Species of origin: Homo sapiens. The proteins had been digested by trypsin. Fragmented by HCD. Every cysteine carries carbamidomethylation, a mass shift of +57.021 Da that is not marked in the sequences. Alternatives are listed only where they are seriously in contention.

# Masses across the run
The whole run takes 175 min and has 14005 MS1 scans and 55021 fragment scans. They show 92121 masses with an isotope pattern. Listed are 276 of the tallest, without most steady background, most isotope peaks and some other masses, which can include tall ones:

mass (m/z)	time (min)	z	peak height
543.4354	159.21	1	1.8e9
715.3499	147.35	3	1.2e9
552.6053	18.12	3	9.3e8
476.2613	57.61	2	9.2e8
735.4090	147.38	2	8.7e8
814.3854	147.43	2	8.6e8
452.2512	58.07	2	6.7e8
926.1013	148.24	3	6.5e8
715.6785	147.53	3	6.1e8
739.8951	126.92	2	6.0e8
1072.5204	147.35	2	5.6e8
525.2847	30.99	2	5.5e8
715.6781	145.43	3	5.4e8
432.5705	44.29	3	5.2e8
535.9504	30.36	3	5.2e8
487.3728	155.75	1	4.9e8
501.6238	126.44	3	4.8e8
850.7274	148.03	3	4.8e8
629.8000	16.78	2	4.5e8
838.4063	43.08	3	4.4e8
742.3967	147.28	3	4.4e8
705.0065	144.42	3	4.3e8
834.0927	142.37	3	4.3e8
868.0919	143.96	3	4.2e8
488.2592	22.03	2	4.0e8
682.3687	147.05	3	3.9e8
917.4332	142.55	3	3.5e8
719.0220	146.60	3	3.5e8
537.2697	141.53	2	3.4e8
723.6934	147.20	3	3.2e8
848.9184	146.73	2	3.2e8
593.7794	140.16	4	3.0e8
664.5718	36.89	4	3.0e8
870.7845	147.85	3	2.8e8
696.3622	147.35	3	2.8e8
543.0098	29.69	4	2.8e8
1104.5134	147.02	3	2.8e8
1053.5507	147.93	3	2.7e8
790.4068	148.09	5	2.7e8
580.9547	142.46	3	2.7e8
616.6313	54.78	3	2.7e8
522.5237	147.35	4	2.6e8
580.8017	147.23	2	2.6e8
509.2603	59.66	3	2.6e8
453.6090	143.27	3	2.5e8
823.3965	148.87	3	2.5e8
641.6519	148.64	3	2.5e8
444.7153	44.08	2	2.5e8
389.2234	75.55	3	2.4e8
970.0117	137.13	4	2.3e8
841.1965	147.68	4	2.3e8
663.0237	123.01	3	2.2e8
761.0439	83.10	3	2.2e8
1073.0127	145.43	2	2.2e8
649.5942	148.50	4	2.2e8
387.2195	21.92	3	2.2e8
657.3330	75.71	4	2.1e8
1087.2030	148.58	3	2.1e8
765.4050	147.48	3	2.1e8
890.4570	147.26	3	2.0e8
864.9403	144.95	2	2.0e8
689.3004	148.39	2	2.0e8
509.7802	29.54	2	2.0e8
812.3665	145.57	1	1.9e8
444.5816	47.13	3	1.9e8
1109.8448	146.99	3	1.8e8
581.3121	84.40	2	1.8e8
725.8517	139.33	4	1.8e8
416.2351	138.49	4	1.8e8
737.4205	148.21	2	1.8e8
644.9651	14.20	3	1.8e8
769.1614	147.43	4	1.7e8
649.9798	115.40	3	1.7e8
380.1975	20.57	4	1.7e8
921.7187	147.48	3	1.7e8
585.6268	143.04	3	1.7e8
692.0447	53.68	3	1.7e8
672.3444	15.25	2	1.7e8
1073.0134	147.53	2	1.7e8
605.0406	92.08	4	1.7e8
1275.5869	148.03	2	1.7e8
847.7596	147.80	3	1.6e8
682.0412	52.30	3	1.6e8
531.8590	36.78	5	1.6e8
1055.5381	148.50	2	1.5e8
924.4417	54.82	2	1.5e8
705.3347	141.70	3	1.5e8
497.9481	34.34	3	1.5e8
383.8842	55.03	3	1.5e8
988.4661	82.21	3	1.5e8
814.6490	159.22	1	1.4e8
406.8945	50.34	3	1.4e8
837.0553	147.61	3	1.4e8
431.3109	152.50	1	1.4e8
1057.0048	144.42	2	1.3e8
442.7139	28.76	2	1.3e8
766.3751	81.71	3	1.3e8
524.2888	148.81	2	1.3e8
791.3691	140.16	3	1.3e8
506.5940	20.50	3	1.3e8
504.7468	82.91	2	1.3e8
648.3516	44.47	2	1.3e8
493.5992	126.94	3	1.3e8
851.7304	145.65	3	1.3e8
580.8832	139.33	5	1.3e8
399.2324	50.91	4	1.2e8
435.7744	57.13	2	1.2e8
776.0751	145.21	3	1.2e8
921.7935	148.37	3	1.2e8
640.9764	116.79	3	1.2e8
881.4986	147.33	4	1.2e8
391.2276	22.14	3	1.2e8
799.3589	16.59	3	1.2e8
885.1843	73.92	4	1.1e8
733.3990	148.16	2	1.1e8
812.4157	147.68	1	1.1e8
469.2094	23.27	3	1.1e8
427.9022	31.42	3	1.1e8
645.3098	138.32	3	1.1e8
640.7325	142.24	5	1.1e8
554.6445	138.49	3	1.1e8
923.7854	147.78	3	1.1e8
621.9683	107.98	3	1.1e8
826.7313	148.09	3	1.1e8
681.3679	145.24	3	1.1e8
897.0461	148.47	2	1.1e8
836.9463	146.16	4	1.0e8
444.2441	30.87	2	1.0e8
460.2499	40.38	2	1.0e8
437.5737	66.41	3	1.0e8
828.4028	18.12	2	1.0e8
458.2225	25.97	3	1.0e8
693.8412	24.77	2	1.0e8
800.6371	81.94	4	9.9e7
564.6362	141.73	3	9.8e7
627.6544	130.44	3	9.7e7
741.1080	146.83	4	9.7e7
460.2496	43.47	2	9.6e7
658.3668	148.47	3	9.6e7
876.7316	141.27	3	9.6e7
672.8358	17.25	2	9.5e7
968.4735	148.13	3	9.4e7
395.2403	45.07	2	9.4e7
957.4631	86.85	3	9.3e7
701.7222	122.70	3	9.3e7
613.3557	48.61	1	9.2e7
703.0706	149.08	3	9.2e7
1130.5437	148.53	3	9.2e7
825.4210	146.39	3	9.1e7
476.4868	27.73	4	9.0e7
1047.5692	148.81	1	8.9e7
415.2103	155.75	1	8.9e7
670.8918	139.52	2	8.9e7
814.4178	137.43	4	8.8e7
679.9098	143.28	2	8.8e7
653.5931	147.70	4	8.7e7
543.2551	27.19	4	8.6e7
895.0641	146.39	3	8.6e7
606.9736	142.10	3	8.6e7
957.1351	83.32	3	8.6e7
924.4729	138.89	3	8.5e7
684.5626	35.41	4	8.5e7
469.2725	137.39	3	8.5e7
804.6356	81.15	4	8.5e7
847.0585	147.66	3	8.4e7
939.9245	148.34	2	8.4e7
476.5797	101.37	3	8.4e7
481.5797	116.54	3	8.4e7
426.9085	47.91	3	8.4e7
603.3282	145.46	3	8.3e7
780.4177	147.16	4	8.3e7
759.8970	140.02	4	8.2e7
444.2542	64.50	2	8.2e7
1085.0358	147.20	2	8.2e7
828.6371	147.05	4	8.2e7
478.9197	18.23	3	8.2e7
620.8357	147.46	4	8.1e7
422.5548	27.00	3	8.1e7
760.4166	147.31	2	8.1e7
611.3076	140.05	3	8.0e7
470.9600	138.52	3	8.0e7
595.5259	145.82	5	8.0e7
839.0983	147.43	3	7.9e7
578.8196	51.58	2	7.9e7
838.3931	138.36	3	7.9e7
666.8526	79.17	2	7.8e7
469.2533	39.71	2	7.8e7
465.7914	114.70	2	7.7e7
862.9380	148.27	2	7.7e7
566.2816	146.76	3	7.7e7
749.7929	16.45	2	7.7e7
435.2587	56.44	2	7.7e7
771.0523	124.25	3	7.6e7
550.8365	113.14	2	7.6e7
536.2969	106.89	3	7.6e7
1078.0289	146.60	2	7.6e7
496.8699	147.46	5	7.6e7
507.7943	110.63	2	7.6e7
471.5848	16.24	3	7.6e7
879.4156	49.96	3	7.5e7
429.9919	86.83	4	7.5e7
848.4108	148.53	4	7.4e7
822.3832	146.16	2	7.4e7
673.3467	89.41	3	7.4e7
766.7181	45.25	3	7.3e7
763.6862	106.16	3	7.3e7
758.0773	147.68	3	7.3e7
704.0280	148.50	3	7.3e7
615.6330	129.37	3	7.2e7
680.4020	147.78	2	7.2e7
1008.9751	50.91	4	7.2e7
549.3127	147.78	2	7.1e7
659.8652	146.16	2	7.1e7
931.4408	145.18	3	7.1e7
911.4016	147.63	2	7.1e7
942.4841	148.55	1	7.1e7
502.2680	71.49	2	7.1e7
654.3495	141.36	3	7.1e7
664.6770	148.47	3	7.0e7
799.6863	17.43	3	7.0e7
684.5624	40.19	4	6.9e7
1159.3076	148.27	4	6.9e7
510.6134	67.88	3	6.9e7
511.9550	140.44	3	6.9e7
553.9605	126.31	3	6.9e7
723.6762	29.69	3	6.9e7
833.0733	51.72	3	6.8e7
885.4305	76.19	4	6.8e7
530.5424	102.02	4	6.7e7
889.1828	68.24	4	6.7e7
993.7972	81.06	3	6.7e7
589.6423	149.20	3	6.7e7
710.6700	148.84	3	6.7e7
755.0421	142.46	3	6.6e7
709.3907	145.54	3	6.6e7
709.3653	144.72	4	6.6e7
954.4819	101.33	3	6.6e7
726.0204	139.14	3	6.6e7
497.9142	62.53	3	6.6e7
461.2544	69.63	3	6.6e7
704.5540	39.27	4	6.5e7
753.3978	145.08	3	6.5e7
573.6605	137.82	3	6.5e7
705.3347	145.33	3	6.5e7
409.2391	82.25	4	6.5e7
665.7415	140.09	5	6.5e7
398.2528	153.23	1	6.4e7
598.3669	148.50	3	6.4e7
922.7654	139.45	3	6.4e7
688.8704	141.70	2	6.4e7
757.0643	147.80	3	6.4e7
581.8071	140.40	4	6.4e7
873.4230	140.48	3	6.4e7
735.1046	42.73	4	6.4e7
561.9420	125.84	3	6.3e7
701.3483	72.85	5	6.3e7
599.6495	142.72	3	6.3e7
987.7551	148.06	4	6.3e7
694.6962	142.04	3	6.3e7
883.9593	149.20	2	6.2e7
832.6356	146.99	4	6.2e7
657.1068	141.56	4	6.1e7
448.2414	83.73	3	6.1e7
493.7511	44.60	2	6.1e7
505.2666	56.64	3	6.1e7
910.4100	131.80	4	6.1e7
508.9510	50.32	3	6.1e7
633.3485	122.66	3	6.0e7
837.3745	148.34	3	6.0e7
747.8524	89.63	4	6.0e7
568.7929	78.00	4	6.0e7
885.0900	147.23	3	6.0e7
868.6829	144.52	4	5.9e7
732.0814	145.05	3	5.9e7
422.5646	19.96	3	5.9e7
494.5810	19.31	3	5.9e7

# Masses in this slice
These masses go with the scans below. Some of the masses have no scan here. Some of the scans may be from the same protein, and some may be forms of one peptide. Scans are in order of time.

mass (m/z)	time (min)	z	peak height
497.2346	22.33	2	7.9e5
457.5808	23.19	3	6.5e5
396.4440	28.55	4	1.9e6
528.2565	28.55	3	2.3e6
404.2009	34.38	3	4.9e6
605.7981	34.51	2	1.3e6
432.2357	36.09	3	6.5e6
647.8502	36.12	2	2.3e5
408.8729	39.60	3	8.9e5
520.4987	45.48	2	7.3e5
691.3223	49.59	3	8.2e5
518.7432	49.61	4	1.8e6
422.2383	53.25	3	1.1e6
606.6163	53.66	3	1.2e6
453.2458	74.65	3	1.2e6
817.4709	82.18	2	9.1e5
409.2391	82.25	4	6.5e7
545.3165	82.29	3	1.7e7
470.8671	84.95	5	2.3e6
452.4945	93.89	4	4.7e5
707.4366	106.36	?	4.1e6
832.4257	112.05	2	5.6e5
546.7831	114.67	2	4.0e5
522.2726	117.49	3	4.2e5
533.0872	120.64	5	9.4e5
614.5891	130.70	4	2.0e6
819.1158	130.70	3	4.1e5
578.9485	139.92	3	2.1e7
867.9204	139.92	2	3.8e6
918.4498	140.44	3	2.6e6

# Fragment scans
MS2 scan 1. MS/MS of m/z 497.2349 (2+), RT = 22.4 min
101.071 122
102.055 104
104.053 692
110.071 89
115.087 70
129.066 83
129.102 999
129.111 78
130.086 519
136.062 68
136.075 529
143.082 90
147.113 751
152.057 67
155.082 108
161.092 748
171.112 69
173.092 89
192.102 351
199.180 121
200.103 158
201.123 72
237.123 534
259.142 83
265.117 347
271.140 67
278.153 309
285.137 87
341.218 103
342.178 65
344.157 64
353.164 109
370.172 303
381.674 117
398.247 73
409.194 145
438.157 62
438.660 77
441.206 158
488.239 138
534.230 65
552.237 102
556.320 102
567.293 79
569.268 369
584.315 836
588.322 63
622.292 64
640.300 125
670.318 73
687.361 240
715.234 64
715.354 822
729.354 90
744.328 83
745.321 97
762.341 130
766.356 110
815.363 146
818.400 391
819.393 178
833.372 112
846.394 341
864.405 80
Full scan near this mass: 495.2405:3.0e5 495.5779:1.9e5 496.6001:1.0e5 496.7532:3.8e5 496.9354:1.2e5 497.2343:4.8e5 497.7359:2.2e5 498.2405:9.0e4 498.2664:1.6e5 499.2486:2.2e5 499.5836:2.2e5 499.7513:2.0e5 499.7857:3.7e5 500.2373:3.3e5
Ions assigned:
161.092 y2
488.239 y6
729.354 y9
265.117 b2
762.341 b8
833.372 b9
143.082 y2-H2O
271.140 y4-H2O
344.157 b3-H2O
744.328 b8-H2O
745.321 b8-NH3
815.363 b9-H2O
237.123 a2
200.103 AGA internal
370.172 PSGQ internal
441.206 PSGQA internal
101.071 immonium Q
136.075 immonium Y
Sequence: YTPSGQAGAAA [likely, 65%]
Protein: Fructose-bisphosphate aldolase A (ALDOA, P04075), if the peptide is right

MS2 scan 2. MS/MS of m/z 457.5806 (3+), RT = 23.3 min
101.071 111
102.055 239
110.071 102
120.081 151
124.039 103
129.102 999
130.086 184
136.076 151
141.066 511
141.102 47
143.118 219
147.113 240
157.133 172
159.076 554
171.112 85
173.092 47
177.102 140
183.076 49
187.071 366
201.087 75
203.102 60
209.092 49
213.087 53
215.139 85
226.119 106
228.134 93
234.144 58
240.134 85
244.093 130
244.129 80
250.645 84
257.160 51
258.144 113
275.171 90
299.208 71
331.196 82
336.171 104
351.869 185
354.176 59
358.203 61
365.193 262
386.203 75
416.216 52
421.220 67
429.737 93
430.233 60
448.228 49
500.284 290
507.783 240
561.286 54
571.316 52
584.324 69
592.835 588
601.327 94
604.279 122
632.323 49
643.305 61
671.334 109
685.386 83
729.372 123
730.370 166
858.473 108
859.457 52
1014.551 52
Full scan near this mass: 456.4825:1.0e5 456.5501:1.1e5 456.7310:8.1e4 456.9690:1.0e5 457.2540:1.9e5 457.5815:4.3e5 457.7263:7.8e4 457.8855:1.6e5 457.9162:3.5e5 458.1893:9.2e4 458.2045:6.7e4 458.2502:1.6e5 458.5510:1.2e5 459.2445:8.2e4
Ions assigned:
147.113 y1
275.171 y2
500.284 y4
250.645 y4^2+
601.327 y5
730.370 y6
858.473 y7
429.737 y7^2+
1014.551 y9
507.783 y9^2+
592.835 y11^2+
187.071 b2
244.093 b3
129.102 y1-H2O
130.086 y1-NH3
257.160 y2-H2O
258.144 y2-NH3
386.203 y3-NH3
421.220 y7-NH3^2+
584.324 y11-NH3^2+
159.076 a2
228.134 GLG internal
354.176 PQQ internal
101.071 immonium Q
102.055 immonium E
Sequence: GEGLGVKETPQQK [confident, 99%]
Protein: Dynactin subunit 2 (DCTN2, Q13561)

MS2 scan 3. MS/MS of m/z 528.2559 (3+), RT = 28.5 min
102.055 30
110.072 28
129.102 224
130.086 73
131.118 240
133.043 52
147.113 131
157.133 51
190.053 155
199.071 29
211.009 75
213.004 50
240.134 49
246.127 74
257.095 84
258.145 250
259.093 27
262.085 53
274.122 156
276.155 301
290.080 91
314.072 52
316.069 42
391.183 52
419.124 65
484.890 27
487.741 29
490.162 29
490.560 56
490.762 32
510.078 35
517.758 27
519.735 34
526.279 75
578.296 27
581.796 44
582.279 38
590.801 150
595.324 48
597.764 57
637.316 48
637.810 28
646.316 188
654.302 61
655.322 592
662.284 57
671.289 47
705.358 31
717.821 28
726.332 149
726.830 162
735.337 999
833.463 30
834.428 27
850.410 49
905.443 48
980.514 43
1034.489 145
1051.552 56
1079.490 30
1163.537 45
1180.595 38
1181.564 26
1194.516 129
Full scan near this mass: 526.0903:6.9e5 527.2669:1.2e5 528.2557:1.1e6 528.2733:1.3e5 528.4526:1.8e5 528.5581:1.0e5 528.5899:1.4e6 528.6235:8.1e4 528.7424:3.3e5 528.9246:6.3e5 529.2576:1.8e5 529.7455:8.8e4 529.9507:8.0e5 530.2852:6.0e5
Ions assigned:
147.113 y1
276.155 y2
391.183 y3
980.514 y8
490.762 y8^2+
1051.552 y9
526.279 y9^2+
1180.595 y10
590.801 y10^2+
655.322 y11^2+
735.337 y12^2+
490.560 y12^3+
274.122 b2
654.302 b11^2+
129.102 y1-H2O
130.086 y1-NH3
258.145 y2-H2O
581.796 y10-H2O^2+
646.316 y11-H2O^2+
726.332 y12-H2O^2+
726.830 y12-NH3^2+
246.127 a2
259.093 EE internal
262.085 CE-CO internal
290.080 CE internal
419.124 CEE internal
490.162 CEEA internal
102.055 immonium E
133.043 immonium C(cam)
Sequence: ICEEAFARSKDEK [confident, 99%]
Protein: 2-oxoglutarate dehydrogenase complex component E1 (OGDH, Q02218)

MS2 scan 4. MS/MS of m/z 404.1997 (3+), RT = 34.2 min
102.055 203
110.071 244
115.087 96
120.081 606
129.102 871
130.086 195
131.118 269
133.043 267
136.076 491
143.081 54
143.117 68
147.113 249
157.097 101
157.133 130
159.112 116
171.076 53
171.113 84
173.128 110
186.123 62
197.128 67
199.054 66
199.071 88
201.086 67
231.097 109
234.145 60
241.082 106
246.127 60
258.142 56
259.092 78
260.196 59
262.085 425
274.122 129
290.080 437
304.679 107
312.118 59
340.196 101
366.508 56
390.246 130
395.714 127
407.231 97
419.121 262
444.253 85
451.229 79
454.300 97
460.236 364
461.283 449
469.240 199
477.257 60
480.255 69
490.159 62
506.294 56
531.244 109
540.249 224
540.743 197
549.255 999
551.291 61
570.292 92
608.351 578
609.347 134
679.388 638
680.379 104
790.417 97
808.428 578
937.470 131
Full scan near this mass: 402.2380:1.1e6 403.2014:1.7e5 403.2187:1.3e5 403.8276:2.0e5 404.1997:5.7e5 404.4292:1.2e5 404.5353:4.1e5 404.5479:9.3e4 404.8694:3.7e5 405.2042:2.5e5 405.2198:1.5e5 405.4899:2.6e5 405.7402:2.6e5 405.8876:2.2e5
Against scan 3, the neutral mass is about 372.17 Da lighter. Shared peaks include scan 3's b2 and y1. Shifted by that mass, divided by the ion's charge: scan 3's y8 to 608.351 (y5 here), y8^2+ to 304.679 (y5^2+ here), y9 to 679.388 (y6 here), y9^2+ to 340.196 (y6^2+ here), y10 to 808.428 (y7 here).
Ions assigned:
147.113 y1
234.145 y2
390.246 y3
461.283 y4
608.351 y5
304.679 y5^2+
679.388 y6
340.196 y6^2+
808.428 y7
937.470 y8
469.240 y8^2+
549.255 y9^2+
366.508 y9^3+
274.122 b2
129.102 y1-H2O
130.086 y1-NH3
444.253 y4-NH3
790.417 y7-H2O
395.714 y7-H2O^2+
460.236 y8-H2O^2+
540.249 y9-H2O^2+
540.743 y9-NH3^2+
246.127 a2
201.086 EA internal
231.097 EE-CO internal
241.082 EE-H2O internal
259.092 EE internal
262.085 CE-CO internal
290.080 CE internal
419.121 CEE internal
490.159 CEEA internal
102.055 immonium E
120.081 immonium F
133.043 immonium C(cam)
Sequence: ICEEAFARSK [confident, 99%]
Protein: 2-oxoglutarate dehydrogenase complex component E1 (OGDH, Q02218)

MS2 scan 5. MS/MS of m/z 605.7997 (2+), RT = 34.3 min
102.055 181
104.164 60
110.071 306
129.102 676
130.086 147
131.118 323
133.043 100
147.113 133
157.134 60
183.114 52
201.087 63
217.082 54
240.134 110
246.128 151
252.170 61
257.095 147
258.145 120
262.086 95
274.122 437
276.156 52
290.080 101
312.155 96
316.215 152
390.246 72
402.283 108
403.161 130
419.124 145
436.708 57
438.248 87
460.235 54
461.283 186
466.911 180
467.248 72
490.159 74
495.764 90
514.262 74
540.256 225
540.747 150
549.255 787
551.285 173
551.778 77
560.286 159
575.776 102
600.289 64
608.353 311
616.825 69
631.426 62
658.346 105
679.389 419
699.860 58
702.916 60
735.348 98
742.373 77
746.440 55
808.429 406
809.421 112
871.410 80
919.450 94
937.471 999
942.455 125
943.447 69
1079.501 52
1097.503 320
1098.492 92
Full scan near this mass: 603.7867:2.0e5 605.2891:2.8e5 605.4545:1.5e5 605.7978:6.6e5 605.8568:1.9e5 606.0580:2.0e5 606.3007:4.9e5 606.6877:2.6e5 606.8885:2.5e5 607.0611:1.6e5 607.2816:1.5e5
The same neutral mass as scan 4, at another charge and at about the same time. Recurring here: that scan's y1, y3, y4, y5, y6, y7, y8 and y9^2+.
Ions assigned:
147.113 y1
390.246 y3
461.283 y4
608.353 y5
679.389 y6
808.429 y7
937.471 y8
1097.503 y9
549.255 y9^2+
274.122 b2
403.161 b3
129.102 y1-H2O
130.086 y1-NH3
460.235 y8-H2O^2+
1079.501 y9-H2O
540.747 y9-NH3^2+
246.128 a2
201.087 EA internal
262.086 CE-CO internal
290.080 CE internal
419.124 CEE internal
490.159 CEEA internal
102.055 immonium E
133.043 immonium C(cam)
Sequence: ICEEAFARSK [confident, 99%]
Protein: 2-oxoglutarate dehydrogenase complex component E1 (OGDH, Q02218)

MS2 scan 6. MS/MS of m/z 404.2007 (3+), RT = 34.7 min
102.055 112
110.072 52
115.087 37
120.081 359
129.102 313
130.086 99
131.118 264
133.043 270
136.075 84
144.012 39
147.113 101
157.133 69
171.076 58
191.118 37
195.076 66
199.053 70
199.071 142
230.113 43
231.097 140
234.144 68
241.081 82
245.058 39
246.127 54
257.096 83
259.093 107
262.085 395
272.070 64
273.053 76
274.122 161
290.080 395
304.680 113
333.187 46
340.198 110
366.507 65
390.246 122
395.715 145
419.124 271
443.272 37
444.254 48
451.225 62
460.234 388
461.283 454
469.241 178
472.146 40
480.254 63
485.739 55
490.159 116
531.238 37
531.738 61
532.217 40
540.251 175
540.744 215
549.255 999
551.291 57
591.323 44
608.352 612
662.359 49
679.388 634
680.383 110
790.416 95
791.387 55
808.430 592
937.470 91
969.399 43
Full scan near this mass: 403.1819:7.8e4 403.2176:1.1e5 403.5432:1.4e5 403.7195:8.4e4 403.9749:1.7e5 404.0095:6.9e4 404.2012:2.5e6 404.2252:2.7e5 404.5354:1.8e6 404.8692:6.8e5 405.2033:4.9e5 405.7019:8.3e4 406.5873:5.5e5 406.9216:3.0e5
The same precursor as scan 4. Recurring here: that scan's y5^2+, y6, y6^2+, y7, y8, y8^2+, y9^2+ and y9^3+.
Ions assigned:
147.113 y1
234.144 y2
390.246 y3
461.283 y4
608.352 y5
304.680 y5^2+
679.388 y6
340.198 y6^2+
808.430 y7
937.470 y8
469.241 y8^2+
549.255 y9^2+
366.507 y9^3+
274.122 b2
129.102 y1-H2O
130.086 y1-NH3
443.272 y4-H2O
444.254 y4-NH3
591.323 y5-NH3
662.359 y6-NH3
790.416 y7-H2O
395.715 y7-H2O^2+
460.234 y8-H2O^2+
540.251 y9-H2O^2+
540.744 y9-NH3^2+
246.127 a2
231.097 EE-CO internal
241.081 EE-H2O internal
259.093 EE internal
262.085 CE-CO internal
272.070 CE-H2O internal
290.080 CE internal
419.124 CEE internal
490.159 CEEA internal
102.055 immonium E
120.081 immonium F
133.043 immonium C(cam)
Sequence: ICEEAFARSK [confident, 99%]
Protein: 2-oxoglutarate dehydrogenase complex component E1 (OGDH, Q02218)

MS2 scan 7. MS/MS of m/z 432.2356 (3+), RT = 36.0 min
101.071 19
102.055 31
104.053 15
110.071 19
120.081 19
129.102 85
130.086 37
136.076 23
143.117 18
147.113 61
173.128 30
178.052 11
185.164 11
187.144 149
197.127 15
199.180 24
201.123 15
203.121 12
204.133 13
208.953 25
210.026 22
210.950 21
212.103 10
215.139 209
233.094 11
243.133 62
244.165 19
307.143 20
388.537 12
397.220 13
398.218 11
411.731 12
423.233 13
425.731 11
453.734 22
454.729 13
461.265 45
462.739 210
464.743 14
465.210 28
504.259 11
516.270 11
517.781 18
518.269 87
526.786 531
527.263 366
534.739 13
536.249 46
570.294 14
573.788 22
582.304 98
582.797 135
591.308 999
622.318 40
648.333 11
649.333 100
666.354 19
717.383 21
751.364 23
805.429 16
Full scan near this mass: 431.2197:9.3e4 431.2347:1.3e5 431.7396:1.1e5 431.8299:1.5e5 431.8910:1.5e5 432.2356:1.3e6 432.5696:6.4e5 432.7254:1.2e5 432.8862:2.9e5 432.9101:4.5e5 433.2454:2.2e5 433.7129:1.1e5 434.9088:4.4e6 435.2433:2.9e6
Ions assigned:
147.113 y1
666.354 y5
411.731 y6^2+
461.265 y7^2+
526.786 y8^2+
591.308 y9^2+
243.133 b2
129.102 y1-H2O
130.086 y1-NH3
649.333 y5-NH3
805.429 y6-NH3
517.781 y8-H2O^2+
518.269 y8-NH3^2+
582.304 y9-H2O^2+
582.797 y9-NH3^2+
215.139 a2
102.055 immonium E
104.053 immonium M
136.076 immonium Y
Sequence: IEMVRAYREK [confident, 99%]
Protein: 14-3-3 protein gamma (YWHAG, P61981)

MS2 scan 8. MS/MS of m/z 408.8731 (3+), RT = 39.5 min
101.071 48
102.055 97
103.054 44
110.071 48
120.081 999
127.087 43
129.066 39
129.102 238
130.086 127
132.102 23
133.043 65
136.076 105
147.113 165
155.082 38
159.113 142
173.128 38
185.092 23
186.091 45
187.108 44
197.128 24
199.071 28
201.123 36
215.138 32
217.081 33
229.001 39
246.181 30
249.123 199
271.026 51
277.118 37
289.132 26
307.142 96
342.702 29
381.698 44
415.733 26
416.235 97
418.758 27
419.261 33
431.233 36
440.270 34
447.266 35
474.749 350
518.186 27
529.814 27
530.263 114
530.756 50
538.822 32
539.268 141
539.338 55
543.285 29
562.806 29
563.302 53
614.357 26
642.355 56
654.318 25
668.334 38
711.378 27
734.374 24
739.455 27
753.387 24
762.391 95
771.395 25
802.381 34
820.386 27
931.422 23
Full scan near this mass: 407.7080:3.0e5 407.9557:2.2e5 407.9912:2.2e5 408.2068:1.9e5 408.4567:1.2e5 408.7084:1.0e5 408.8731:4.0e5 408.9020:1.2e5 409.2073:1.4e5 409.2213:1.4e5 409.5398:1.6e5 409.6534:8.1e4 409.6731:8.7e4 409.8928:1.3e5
Ions assigned:
147.113 y1
307.142 y2
762.391 y6
381.698 y6^2+
431.233 y7^2+
474.749 y8^2+
539.268 y9^2+
277.118 b2
129.102 y1-H2O
130.086 y1-NH3
289.132 y2-H2O
530.263 y9-H2O^2+
249.123 a2
159.113 SV-CO internal
187.108 SV internal
199.071 ES-H2O internal
217.081 ES internal
102.055 immonium E
120.081 immonium F
133.043 immonium C(cam)
Sequence: FESVAREVCK [confident, 99%]
Protein: Golgi apparatus protein 1 (GLG1, Q92896)

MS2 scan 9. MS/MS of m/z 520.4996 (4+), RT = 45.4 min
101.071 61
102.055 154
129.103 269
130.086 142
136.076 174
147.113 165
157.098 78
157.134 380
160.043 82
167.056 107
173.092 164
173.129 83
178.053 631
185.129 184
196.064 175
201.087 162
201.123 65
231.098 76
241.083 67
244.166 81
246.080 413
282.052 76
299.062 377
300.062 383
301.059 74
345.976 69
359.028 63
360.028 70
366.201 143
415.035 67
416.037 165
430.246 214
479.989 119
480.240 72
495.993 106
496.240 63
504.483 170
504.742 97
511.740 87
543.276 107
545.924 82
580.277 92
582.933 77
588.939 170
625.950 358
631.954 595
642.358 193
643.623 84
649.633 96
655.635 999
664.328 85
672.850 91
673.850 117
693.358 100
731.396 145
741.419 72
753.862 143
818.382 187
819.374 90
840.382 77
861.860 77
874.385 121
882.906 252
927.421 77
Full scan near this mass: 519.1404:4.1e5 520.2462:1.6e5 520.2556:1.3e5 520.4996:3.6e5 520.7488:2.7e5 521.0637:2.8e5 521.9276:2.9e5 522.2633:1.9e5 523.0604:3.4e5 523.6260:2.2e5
Ions assigned:
147.113 y1
244.166 y2
430.246 y7^2+
753.862 y12^2+
818.382 y13^2+
545.924 y13^3+
882.906 y14^2+
588.939 y14^3+
631.954 y15^3+
655.635 y16^3+
185.129 b2
129.103 y1-H2O
130.086 y1-NH3
543.276 y9-H2O^2+
874.385 y14-NH3^2+
157.134 a2
102.055 immonium E
Sequence: LAEEESCREDVTRVCPK selected as M+1 [probable, 90%]
Protein: Golgi apparatus protein 1 (GLG1, Q92896)

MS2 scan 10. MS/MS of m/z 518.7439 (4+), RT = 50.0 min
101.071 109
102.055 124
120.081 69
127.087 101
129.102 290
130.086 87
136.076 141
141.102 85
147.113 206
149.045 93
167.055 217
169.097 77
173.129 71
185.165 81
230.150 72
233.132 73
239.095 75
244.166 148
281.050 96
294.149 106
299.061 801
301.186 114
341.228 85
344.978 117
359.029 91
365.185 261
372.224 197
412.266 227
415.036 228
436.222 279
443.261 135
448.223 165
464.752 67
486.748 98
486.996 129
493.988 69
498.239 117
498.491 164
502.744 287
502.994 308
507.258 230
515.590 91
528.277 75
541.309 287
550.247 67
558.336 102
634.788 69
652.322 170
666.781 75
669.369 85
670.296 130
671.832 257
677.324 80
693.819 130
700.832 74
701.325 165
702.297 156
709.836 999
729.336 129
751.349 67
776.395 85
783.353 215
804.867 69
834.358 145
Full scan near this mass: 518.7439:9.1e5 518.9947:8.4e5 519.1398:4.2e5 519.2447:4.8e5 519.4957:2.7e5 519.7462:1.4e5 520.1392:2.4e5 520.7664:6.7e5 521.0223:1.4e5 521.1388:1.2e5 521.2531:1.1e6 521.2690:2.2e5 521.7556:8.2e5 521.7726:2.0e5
Ions assigned:
147.113 y1
294.149 y2
365.185 y3
436.222 y4
507.258 y5
666.781 y11^2+
702.297 y12^2+
341.228 b3
412.266 b4
541.309 b5
669.369 b6
652.322 b11^2+
709.836 b12^2+
783.353 b13^2+
129.102 y1-H2O
130.086 y1-NH3
230.150 y2-CH4SO
301.186 y3-CH4SO
372.224 y4-CH4SO
443.261 y5-CH4SO
670.296 y12-CH4SO^2+
700.832 b12-H2O^2+
701.325 b12-NH3^2+
502.744 parent-CH4SO^4+
101.071 immonium Q
102.055 immonium E
136.076 immonium Y
502.994 parent-CH4SO^4+ isotope
Sequence: ARLAEQAERYDDM(+15.99)AAAM(+15.99)K [probable, 90%]; alternatively ARLAEQAERYDDM(+15.99)ASAMK [unlikely, 10%]
Different peptides fit this precursor.
Protein: 14-3-3 protein gamma (YWHAG, P61981)

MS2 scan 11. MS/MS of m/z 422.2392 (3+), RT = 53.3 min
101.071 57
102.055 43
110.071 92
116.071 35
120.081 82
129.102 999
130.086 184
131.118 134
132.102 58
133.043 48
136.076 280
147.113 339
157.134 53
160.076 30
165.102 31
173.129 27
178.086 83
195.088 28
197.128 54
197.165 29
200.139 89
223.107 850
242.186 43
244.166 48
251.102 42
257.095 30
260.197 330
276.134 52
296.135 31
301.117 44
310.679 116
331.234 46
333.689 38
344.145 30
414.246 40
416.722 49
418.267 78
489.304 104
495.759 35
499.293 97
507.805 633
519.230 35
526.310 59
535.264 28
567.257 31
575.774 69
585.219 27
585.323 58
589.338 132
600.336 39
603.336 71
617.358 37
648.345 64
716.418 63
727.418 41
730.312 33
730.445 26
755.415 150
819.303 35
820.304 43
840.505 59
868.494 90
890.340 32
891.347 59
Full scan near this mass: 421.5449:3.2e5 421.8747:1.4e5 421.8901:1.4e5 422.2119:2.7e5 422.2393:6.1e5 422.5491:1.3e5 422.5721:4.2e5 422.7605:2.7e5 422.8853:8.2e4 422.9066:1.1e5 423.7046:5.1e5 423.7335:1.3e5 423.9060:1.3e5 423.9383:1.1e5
Ions assigned:
147.113 y1
260.197 y2
331.234 y3
418.267 y4
489.304 y5
617.358 y6
730.445 y7
507.805 y10^2+
589.338 y11^2+
251.102 b2
535.264 b5
648.345 b6
129.102 y1-H2O
130.086 y1-NH3
242.186 y2-H2O
600.336 y6-NH3
499.293 y10-NH3^2+
223.107 a2
101.071 immonium Q
136.076 immonium Y
Sequence: SYGRALQASALK [confident, 99%]
Protein: Fructose-bisphosphate aldolase A (ALDOA, P04075)

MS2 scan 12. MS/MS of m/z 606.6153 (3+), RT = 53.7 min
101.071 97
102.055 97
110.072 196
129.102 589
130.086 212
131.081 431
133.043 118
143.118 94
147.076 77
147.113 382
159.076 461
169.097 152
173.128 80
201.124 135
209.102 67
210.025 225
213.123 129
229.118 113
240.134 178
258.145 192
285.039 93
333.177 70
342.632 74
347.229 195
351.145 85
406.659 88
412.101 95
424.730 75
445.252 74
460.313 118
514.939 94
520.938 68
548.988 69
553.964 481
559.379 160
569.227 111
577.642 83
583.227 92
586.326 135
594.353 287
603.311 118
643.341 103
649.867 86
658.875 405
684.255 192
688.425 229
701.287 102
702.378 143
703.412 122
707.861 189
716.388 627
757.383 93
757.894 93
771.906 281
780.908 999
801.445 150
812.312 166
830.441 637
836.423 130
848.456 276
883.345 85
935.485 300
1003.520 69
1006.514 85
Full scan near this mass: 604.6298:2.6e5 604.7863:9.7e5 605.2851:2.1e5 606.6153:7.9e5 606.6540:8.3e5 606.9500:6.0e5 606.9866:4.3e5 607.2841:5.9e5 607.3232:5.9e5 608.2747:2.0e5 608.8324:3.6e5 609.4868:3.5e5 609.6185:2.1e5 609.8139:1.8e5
Ions assigned:
147.113 y1
347.229 y3
460.313 y4
559.379 y5
688.425 y6
848.456 y7
424.730 y7^2+
935.485 y8
1006.514 y9
569.227 b5
684.255 b6
342.632 b6^2+
812.312 b7
406.659 b7^2+
883.345 b8
129.102 y1-H2O
130.086 y1-NH3
830.441 y7-H2O
101.071 immonium Q
102.055 immonium E
110.072 immonium H
133.043 immonium C(cam)
Sequence: STHNEDQASCEVLTVK [confident, 99%]
Protein: Protein phosphatase 1H (PPM1H, Q9ULR3)

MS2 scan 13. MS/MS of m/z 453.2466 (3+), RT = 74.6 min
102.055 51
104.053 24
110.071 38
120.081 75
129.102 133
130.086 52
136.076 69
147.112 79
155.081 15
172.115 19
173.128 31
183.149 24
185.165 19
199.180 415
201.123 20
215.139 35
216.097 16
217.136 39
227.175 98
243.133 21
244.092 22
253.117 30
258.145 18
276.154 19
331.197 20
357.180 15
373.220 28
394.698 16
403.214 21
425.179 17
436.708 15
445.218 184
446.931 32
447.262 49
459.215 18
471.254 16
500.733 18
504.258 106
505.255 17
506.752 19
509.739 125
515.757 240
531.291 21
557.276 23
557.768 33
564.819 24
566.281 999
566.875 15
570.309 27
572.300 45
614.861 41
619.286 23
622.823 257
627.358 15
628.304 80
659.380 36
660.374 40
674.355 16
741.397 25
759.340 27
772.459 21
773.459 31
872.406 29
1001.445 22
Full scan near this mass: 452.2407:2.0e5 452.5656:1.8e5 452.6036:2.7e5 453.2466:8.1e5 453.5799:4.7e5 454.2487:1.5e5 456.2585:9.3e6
Ions assigned:
373.220 y3
504.258 y4
619.286 y5
445.218 y7^2+
509.739 y8^2+
566.281 y9^2+
622.823 y10^2+
227.175 b2
102.055 y1-H2O
872.406 y7-NH3
436.708 y7-NH3^2+
1001.445 y8-NH3
500.733 y8-H2O^2+
557.276 y9-H2O^2+
557.768 y9-NH3^2+
199.180 a2
215.139 IE-CO internal
216.097 EN-CO internal
243.133 IE internal
244.092 EN internal
104.053 immonium M
Sequence: LIIENRDMPRT [confident, 99%]
Protein: LYR motif-containing protein 4 (LYRM4, Q9HD34)

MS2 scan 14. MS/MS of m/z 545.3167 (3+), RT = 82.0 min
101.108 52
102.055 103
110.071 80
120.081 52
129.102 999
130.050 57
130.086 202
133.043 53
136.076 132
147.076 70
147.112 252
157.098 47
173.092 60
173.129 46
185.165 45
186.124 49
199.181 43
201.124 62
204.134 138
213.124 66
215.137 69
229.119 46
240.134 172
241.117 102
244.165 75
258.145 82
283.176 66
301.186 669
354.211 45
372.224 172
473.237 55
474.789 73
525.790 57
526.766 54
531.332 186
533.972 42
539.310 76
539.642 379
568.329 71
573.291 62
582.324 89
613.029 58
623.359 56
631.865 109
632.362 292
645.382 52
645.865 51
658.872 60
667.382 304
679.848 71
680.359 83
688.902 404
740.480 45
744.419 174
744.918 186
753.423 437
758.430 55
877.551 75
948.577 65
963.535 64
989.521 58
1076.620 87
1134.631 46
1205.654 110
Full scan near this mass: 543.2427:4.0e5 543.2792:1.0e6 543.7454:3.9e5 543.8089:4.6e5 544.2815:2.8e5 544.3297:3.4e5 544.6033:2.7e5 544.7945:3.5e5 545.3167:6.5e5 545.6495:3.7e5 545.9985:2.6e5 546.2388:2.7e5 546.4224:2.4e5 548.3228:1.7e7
Ions assigned:
147.112 y1
204.134 y2
301.186 y3
372.224 y4
740.480 y7
948.577 y9
474.789 y9^2+
531.332 y10^2+
632.362 y12^2+
688.902 y13^2+
753.423 y14^2+
258.145 b2
573.291 b5
525.790 b9^2+
582.324 b10^2+
631.865 b11^2+
667.382 b12^2+
744.419 b14^2+
129.102 y1-H2O
130.086 y1-NH3
186.124 y2-H2O
283.176 y3-H2O
354.211 y4-H2O
744.918 y14-NH3^2+
240.134 b2-H2O
241.117 b2-NH3
658.872 b12-NH3^2+
101.108 a1
539.310 parent-H2O^3+
539.642 parent-NH3^3+
173.129 LS-CO internal
201.124 LS internal
229.119 DI internal
102.055 immonium E
110.071 immonium H
Sequence: KELSDIAHRIVAPGK [confident, 99%]
Protein: Fructose-bisphosphate aldolase A (ALDOA, P04075)

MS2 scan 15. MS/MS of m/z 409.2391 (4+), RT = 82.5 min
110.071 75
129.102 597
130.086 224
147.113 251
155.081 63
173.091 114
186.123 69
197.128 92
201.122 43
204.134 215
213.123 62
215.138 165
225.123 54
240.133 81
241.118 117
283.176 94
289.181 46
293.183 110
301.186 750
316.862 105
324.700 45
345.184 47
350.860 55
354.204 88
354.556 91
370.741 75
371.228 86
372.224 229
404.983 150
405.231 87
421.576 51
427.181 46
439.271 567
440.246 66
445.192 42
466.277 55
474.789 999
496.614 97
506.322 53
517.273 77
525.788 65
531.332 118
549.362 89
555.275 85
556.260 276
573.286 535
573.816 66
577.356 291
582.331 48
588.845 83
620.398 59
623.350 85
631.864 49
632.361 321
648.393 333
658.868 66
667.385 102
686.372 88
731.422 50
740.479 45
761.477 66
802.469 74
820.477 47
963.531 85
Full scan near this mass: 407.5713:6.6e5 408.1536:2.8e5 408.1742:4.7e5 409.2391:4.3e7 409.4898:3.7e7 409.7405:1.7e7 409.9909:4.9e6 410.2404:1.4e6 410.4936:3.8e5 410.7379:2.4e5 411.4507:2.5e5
Same neutral mass as scan 14, in a different charge state. Shared peaks include scan 14's y1, y2, y3, y4, y7, y9^2+, y10^2+ and y12^2+.
Ions assigned:
147.113 y1
204.134 y2
301.186 y3
372.224 y4
740.479 y7
370.741 y7^2+
439.271 y8^2+
293.183 y8^3+
474.789 y9^2+
316.862 y9^3+
531.332 y10^2+
354.556 y10^3+
588.845 y11^2+
632.361 y12^2+
371.228 b3
573.286 b5
686.372 b6
525.788 b9^2+
350.860 b9^3+
582.331 b10^2+
631.864 b11^2+
421.576 b11^3+
667.385 b12^2+
496.614 b14^3+
129.102 y1-H2O
130.086 y1-NH3
186.123 y2-H2O
283.176 y3-H2O
466.277 y9-NH3^2+
240.133 b2-H2O
241.118 b2-NH3
354.204 b3-NH3
440.246 b4-H2O
555.275 b5-H2O
556.260 b5-NH3
517.273 b9-NH3^2+
573.816 b10-NH3^2+
623.350 b11-NH3^2+
658.868 b12-NH3^2+
404.983 parent-NH3^4+
155.081 PG internal
201.122 LS internal
445.192 ELSD internal
506.322 HRIV internal
110.071 immonium H
405.231 parent-NH3^4+ isotope
Sequence: KELSDIAHRIVAPGK [confident, 99%]
Protein: Fructose-bisphosphate aldolase A (ALDOA, P04075)

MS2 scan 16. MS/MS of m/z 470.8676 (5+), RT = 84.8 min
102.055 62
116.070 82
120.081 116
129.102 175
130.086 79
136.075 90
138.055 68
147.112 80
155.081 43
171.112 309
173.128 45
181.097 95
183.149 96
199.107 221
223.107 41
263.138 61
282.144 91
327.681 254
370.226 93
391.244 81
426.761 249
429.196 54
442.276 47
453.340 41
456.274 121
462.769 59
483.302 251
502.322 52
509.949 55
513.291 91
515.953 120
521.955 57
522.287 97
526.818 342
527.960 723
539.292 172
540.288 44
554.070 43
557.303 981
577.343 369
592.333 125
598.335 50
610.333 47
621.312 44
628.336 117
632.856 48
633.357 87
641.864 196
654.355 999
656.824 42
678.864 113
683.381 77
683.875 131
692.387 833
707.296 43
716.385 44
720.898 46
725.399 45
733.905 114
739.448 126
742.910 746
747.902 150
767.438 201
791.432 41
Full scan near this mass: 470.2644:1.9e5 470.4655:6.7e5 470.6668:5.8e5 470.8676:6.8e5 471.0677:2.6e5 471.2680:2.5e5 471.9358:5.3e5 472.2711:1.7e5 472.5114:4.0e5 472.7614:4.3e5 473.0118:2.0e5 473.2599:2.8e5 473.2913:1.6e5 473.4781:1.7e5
Ions assigned:
147.112 y1
391.244 y6^2+
426.761 y7^2+
483.302 y8^2+
526.818 y9^2+
577.343 y10^2+
641.864 y11^2+
692.387 y12^2+
742.910 y13^2+
791.432 y14^2+
527.960 y14^3+
442.276 b4
557.303 b5
654.355 b6
327.681 b6^2+
767.438 b7
129.102 y1-H2O
130.086 y1-NH3
632.856 y11-H2O^2+
683.381 y12-H2O^2+
683.875 y12-NH3^2+
733.905 y13-H2O^2+
539.292 b5-H2O
739.448 a7
171.112 PT-CO internal
181.097 PT-H2O internal
199.107 PT internal
429.196 PTTE internal
102.055 immonium E
633.357 y11-H2O^2+ isotope
Sequence: ARLTDPIPTTETSIAPRQRPK selected as M+2 [confident, 99%]
Protein: AP2-associated protein kinase 1 (AAK1, Q2M2I8)

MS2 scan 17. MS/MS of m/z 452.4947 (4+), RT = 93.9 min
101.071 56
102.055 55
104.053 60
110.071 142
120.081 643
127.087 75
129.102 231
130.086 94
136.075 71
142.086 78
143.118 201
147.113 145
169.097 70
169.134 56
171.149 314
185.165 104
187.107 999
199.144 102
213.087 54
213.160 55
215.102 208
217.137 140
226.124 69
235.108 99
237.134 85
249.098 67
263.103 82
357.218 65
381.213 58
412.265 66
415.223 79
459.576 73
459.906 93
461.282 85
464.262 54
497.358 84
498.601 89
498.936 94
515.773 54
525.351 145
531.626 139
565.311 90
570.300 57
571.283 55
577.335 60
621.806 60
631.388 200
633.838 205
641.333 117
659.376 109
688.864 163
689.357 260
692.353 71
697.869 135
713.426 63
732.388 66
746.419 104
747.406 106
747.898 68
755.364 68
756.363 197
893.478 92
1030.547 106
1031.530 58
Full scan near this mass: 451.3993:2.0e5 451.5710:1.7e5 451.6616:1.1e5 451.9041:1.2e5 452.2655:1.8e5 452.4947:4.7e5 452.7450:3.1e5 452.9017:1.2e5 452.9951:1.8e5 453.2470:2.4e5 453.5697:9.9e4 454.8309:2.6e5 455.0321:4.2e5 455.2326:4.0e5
Ions assigned:
147.113 y1
461.282 y4
631.388 y6
746.419 y7
893.478 y8
1030.547 y9
515.773 y9^2+
565.311 y10^2+
633.838 y11^2+
697.869 y12^2+
747.406 y13^2+
498.601 y13^3+
531.626 y14^3+
215.102 b2
129.102 y1-H2O
130.086 y1-NH3
688.864 y12-H2O^2+
689.357 y12-NH3^2+
187.107 a2
171.149 VV-CO internal
199.144 VV internal
235.108 FD-CO internal
237.134 HV internal
263.103 FD internal
464.262 VVQH internal
101.071 immonium Q
110.071 immonium H
120.081 immonium F
498.936 y13^3+ isotope
Sequence: DVVVQHVHFDGLGRTK [confident, 99%]
Protein: Sorting and assembly machinery component 50 homolog (SAMM50, Q9Y512)

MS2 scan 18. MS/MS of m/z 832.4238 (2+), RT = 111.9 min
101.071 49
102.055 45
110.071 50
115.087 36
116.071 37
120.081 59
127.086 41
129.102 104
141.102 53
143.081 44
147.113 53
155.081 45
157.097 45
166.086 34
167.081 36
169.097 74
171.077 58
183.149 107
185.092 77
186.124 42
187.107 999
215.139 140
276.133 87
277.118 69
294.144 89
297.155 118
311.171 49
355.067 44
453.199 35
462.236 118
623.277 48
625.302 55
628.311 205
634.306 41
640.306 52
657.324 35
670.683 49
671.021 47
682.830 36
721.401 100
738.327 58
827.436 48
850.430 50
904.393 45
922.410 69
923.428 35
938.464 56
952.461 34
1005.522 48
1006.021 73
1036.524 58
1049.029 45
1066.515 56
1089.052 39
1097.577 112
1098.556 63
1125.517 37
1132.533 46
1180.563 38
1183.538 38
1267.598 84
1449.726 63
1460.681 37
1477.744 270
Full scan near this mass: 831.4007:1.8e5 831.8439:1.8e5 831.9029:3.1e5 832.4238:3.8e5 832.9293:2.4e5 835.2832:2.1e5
Ions assigned:
187.107 y2
1036.524 y10
628.311 b5
938.464 b8
1066.515 b9
1180.563 b10
1267.598 b11
634.306 b11^2+
682.830 b12^2+
1477.744 b13
169.097 y2-H2O
625.302 b11-H2O^2+
1460.681 b13-NH3
311.171 PNV internal
101.071 immonium Q
102.055 immonium E
Sequence: KECPIPNVQNSPIPA [confident, 99%]
Protein: AP2-associated protein kinase 1 (AAK1, Q2M2I8)

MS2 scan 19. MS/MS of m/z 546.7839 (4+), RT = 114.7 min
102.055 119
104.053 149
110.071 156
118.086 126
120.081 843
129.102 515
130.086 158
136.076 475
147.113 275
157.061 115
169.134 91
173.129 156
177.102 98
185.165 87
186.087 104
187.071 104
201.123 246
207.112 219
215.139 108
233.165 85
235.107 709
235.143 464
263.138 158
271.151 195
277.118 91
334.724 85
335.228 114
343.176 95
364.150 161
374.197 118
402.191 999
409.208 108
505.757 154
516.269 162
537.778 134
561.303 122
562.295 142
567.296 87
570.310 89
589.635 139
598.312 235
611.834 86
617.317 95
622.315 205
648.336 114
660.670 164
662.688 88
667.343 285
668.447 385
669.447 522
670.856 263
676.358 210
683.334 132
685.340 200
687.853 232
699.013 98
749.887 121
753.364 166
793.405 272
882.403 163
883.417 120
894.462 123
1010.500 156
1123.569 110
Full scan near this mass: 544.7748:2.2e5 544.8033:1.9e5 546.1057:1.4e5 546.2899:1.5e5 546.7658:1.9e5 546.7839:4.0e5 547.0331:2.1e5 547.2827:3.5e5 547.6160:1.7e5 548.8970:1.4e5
Ions assigned:
147.113 y1
753.364 y7
1010.500 y9
505.757 y9^2+
562.295 y10^2+
611.834 y11^2+
676.358 y12^2+
749.887 y13^2+
793.405 y14^2+
271.151 b2
402.191 b3
598.312 b5
685.340 b6
343.176 b6^2+
129.102 y1-H2O
130.086 y1-NH3
374.197 a3
364.150 SFE internal
102.055 immonium E
104.053 immonium M
110.071 immonium H
120.081 immonium F
Sequence: RNMPVSFEVIKESGPPHMK selected as M+1 [confident, 99%]
Protein: Double-stranded RNA-binding protein Staufen homolog 2 (STAU2, Q9NUL3)

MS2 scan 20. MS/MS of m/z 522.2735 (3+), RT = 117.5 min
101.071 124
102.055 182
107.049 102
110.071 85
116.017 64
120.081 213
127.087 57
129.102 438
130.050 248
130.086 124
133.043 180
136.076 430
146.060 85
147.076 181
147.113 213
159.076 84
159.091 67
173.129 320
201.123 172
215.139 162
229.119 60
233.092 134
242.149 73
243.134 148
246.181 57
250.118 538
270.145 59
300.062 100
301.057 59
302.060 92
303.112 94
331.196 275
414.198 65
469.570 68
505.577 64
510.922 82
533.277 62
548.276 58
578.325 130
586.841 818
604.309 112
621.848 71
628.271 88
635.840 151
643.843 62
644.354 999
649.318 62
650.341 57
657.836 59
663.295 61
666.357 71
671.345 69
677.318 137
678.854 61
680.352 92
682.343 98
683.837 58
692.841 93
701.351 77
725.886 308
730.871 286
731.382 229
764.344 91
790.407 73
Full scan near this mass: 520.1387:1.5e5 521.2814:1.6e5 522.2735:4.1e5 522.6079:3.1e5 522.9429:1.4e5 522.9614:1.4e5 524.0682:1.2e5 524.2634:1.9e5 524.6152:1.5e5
Ions assigned:
147.076 y1
548.276 y5
677.318 y6
790.407 y7
586.841 y10^2+
644.354 y11^2+
725.886 y12^2+
666.357 b11^2+
130.050 y1-NH3
635.840 y11-NH3^2+
250.118 a2
159.076 AS internal
201.123 DL-CO internal
215.139 LE-CO internal
229.119 DL internal
243.134 LE internal
101.071 immonium Q
102.055 immonium E
136.076 immonium Y
Sequence: NYDLRILERASSQ [confident, 99%]
Protein: R3H domain-containing protein 2 (R3HDM2, Q9Y2K5)

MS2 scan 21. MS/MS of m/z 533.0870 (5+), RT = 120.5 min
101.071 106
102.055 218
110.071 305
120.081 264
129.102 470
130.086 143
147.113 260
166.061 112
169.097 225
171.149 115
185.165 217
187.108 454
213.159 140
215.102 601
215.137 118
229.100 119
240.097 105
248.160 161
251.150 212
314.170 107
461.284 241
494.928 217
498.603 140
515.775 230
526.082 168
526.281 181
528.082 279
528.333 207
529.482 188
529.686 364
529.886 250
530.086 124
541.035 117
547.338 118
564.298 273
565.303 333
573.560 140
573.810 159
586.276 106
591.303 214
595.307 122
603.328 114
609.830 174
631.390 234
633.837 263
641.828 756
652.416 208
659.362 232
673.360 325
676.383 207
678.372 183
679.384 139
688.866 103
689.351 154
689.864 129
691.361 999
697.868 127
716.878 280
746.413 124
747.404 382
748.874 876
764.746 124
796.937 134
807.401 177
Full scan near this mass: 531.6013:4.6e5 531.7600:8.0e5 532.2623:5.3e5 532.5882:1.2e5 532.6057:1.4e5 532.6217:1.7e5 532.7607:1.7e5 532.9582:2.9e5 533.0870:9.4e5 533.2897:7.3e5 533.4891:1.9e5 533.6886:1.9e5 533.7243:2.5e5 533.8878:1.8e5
Relative to scan 17, this peptide measures about 854.45 Da heavier. Shared peaks include that scan's y6, y7, y9^2+, y10^2+, y11^2+, y12^2+, y13^2+ and y13^3+.
Ions assigned:
147.113 y1
248.160 y2
461.284 y4
631.390 y6
746.413 y7
515.775 y9^2+
565.303 y10^2+
633.837 y11^2+
697.868 y12^2+
747.404 y13^2+
498.603 y13^3+
796.937 y14^2+
129.102 y1-H2O
130.086 y1-NH3
688.866 y12-H2O^2+
689.351 y12-NH3^2+
240.097 b2-H2O
595.307 b5-H2O
526.281 b9-H2O^2+
689.864 b12-NH3^2+
101.071 a1
529.482 parent-H2O^5+
529.686 parent-NH3^5+
314.170 DVV internal
102.055 immonium E
110.071 immonium H
120.081 immonium F
529.886 parent-NH3^5+ isotope
530.086 parent-NH3^5+ 2nd isotope
Sequence: QEILENKDVVVQHVHFDGLGRTK [confident, 99%]
Protein: Sorting and assembly machinery component 50 homolog (SAMM50, Q9Y512)

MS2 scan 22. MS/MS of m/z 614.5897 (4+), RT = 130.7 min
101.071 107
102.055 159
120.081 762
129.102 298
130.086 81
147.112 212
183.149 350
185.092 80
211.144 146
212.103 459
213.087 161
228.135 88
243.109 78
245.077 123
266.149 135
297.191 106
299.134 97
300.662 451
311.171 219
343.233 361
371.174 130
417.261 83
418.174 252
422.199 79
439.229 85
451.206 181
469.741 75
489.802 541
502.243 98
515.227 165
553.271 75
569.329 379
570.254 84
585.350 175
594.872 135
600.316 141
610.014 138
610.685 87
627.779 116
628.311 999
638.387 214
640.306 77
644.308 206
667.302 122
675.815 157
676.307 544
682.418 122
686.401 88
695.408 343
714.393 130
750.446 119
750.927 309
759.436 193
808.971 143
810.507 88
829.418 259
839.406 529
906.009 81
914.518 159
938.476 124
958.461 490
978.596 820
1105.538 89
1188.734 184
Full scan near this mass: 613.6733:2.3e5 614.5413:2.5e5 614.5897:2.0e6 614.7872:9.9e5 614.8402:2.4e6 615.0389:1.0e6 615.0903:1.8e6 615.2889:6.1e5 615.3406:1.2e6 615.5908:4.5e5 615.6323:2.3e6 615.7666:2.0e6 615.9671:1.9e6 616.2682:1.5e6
Against scan 18, this peptide measures about 791.50 Da heavier. The peaks in common include scan 18's b5 and b8. Shifted by that mass: scan 18's y2 to 978.596 (y9 here).
Ions assigned:
147.112 y1
343.233 y3
569.329 y5
682.418 y6
810.507 y7
978.596 y9
489.802 y9^2+
1188.734 y11
594.872 y11^2+
638.387 y12^2+
695.408 y13^2+
759.436 y14^2+
808.971 y15^2+
914.518 y17^2+
610.014 y17^3+
418.174 b3
515.227 b4
628.311 b5
839.406 b7
938.476 b8
469.741 b8^2+
129.102 y1-H2O
130.086 y1-NH3
686.401 y13-H2O^2+
750.927 y14-NH3^2+
906.009 y17-NH3^2+
600.316 a5
183.149 PI-CO internal
185.092 SP internal
211.144 PI internal
212.103 PN internal
228.135 VQ internal
243.109 QN internal
297.191 PAK internal
299.134 NSP internal
311.171 PNV internal
371.174 CPI internal
439.229 PNVQ internal
553.271 PNVQN internal
640.306 PNVQNS internal
101.071 immonium Q
102.055 immonium E
Sequence: KECPIPNVQNSPIPAKLPEPVK [confident, 99%]
Protein: AP2-associated protein kinase 1 (AAK1, Q2M2I8)

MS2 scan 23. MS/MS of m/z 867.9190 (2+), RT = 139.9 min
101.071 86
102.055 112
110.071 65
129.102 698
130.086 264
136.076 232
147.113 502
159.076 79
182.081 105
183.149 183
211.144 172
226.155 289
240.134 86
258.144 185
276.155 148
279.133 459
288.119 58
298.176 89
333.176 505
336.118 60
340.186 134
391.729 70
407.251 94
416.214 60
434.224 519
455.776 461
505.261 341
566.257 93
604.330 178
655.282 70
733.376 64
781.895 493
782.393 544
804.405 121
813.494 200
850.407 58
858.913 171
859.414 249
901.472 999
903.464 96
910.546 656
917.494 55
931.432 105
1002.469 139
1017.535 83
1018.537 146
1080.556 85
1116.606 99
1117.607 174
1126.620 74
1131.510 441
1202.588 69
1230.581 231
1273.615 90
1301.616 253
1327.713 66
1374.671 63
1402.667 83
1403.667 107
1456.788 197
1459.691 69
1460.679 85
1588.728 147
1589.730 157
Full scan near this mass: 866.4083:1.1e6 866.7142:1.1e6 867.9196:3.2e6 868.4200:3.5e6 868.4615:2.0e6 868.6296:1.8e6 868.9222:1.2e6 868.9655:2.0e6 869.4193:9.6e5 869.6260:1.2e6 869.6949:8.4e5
Ions assigned:
147.113 y1
276.155 y2
333.176 y3
434.224 y4
505.261 y5
604.330 y6
733.376 y7
804.405 y8
917.494 y9
1080.556 y10
781.895 y13^2+
336.118 b3
655.282 b5
931.432 b7
1002.469 b8
1131.510 b9
566.257 b9^2+
1230.581 b10
1301.616 b11
1402.667 b12
1459.691 b13
1588.728 b14
129.102 y1-H2O
130.086 y1-NH3
258.144 y2-H2O
416.214 y4-H2O
1202.588 a10
1273.615 a11
1374.671 a12
858.913 parent-H2O^2+
859.414 parent-NH3^2+
159.076 TG internal
288.119 TGE internal
102.055 immonium E
136.076 immonium Y
782.393 y13^2+ isotope
1403.667 b12 isotope
1589.730 b14 isotope
Sequence: GDYYRYLAEVATGEK [confident, 99%]
Protein: 14-3-3 protein gamma (YWHAG, P61981)

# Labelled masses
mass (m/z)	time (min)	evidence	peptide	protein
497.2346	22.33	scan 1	YTPSGQAGAAA (uncertain)	ALDOA, if the peptide is right
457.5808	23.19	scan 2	GEGLGVKETPQQK	DCTN2
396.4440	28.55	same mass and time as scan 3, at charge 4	ICEEAFARSKDEK	OGDH
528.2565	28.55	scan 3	ICEEAFARSKDEK	OGDH
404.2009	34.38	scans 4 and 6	ICEEAFARSK	OGDH
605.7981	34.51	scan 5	ICEEAFARSK	OGDH
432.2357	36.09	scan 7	IEMVRAYREK	YWHAG
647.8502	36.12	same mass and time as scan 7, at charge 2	IEMVRAYREK	YWHAG
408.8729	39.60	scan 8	FESVAREVCK	GLG1
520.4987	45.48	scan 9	LAEEESCREDVTRVCPK selected as M+1	GLG1
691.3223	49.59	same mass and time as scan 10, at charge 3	ARLAEQAERYDDM(+15.99)AAAM(+15.99)K	YWHAG
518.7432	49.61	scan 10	ARLAEQAERYDDM(+15.99)AAAM(+15.99)K	YWHAG
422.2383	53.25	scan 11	SYGRALQASALK	ALDOA
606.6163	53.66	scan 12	STHNEDQASCEVLTVK	PPM1H
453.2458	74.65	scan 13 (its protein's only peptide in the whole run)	LIIENRDMPRT	LYRM4 (rests on one peptide)
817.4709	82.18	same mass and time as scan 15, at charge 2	KELSDIAHRIVAPGK	ALDOA
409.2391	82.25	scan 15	KELSDIAHRIVAPGK	ALDOA
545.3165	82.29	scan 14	KELSDIAHRIVAPGK	ALDOA
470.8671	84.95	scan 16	ARLTDPIPTTETSIAPRQRPK selected as M+2	AAK1
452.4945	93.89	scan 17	DVVVQHVHFDGLGRTK	SAMM50
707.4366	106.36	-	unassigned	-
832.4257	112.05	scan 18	KECPIPNVQNSPIPA	AAK1
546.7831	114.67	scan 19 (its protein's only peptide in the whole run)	RNMPVSFEVIKESGPPHMK selected as M+1	STAU2 (rests on one peptide)
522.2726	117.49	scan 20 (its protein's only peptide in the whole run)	NYDLRILERASSQ	R3HDM2 (rests on one peptide)
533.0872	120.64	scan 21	QEILENKDVVVQHVHFDGLGRTK	SAMM50
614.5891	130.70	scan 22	KECPIPNVQNSPIPAKLPEPVK	AAK1
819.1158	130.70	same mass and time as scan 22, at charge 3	KECPIPNVQNSPIPAKLPEPVK	AAK1
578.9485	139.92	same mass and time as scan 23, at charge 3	GDYYRYLAEVATGEK	YWHAG
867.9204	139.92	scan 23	GDYYRYLAEVATGEK	YWHAG
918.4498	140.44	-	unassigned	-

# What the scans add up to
- Scans 3, 4, 5 and 6: 2 peptides of 2-oxoglutarate dehydrogenase complex component E1 (OGDH, Q02218). These scans cover residues 565-577 of its 1023 residues.
- Scans 7, 10 and 23: 3 peptides of 14-3-3 protein gamma (YWHAG, P61981). These scans cover residues 11-28, 79-88 and 128-142 of its 247 residues.
- Scans 8 and 9: 2 peptides of Golgi apparatus protein 1 (GLG1, Q92896). These scans cover residues 112-128 and 172-181 of its 1179 residues.
- Scans 11, 14 and 15: 2 peptides of Fructose-bisphosphate aldolase A (ALDOA, P04075). These scans cover residues 14-28 and 301-312 of its 364 residues. Scan 1 may belong here too.
- Scans 16, 18 and 22: 3 peptides of AP2-associated protein kinase 1 (AAK1, Q2M2I8). These scans cover residues 317-338 and 351-371 of its 961 residues.
- Scans 17 and 21: 2 peptides of Sorting and assembly machinery component 50 homolog (SAMM50, Q9Y512). These scans cover residues 37-59 of its 469 residues.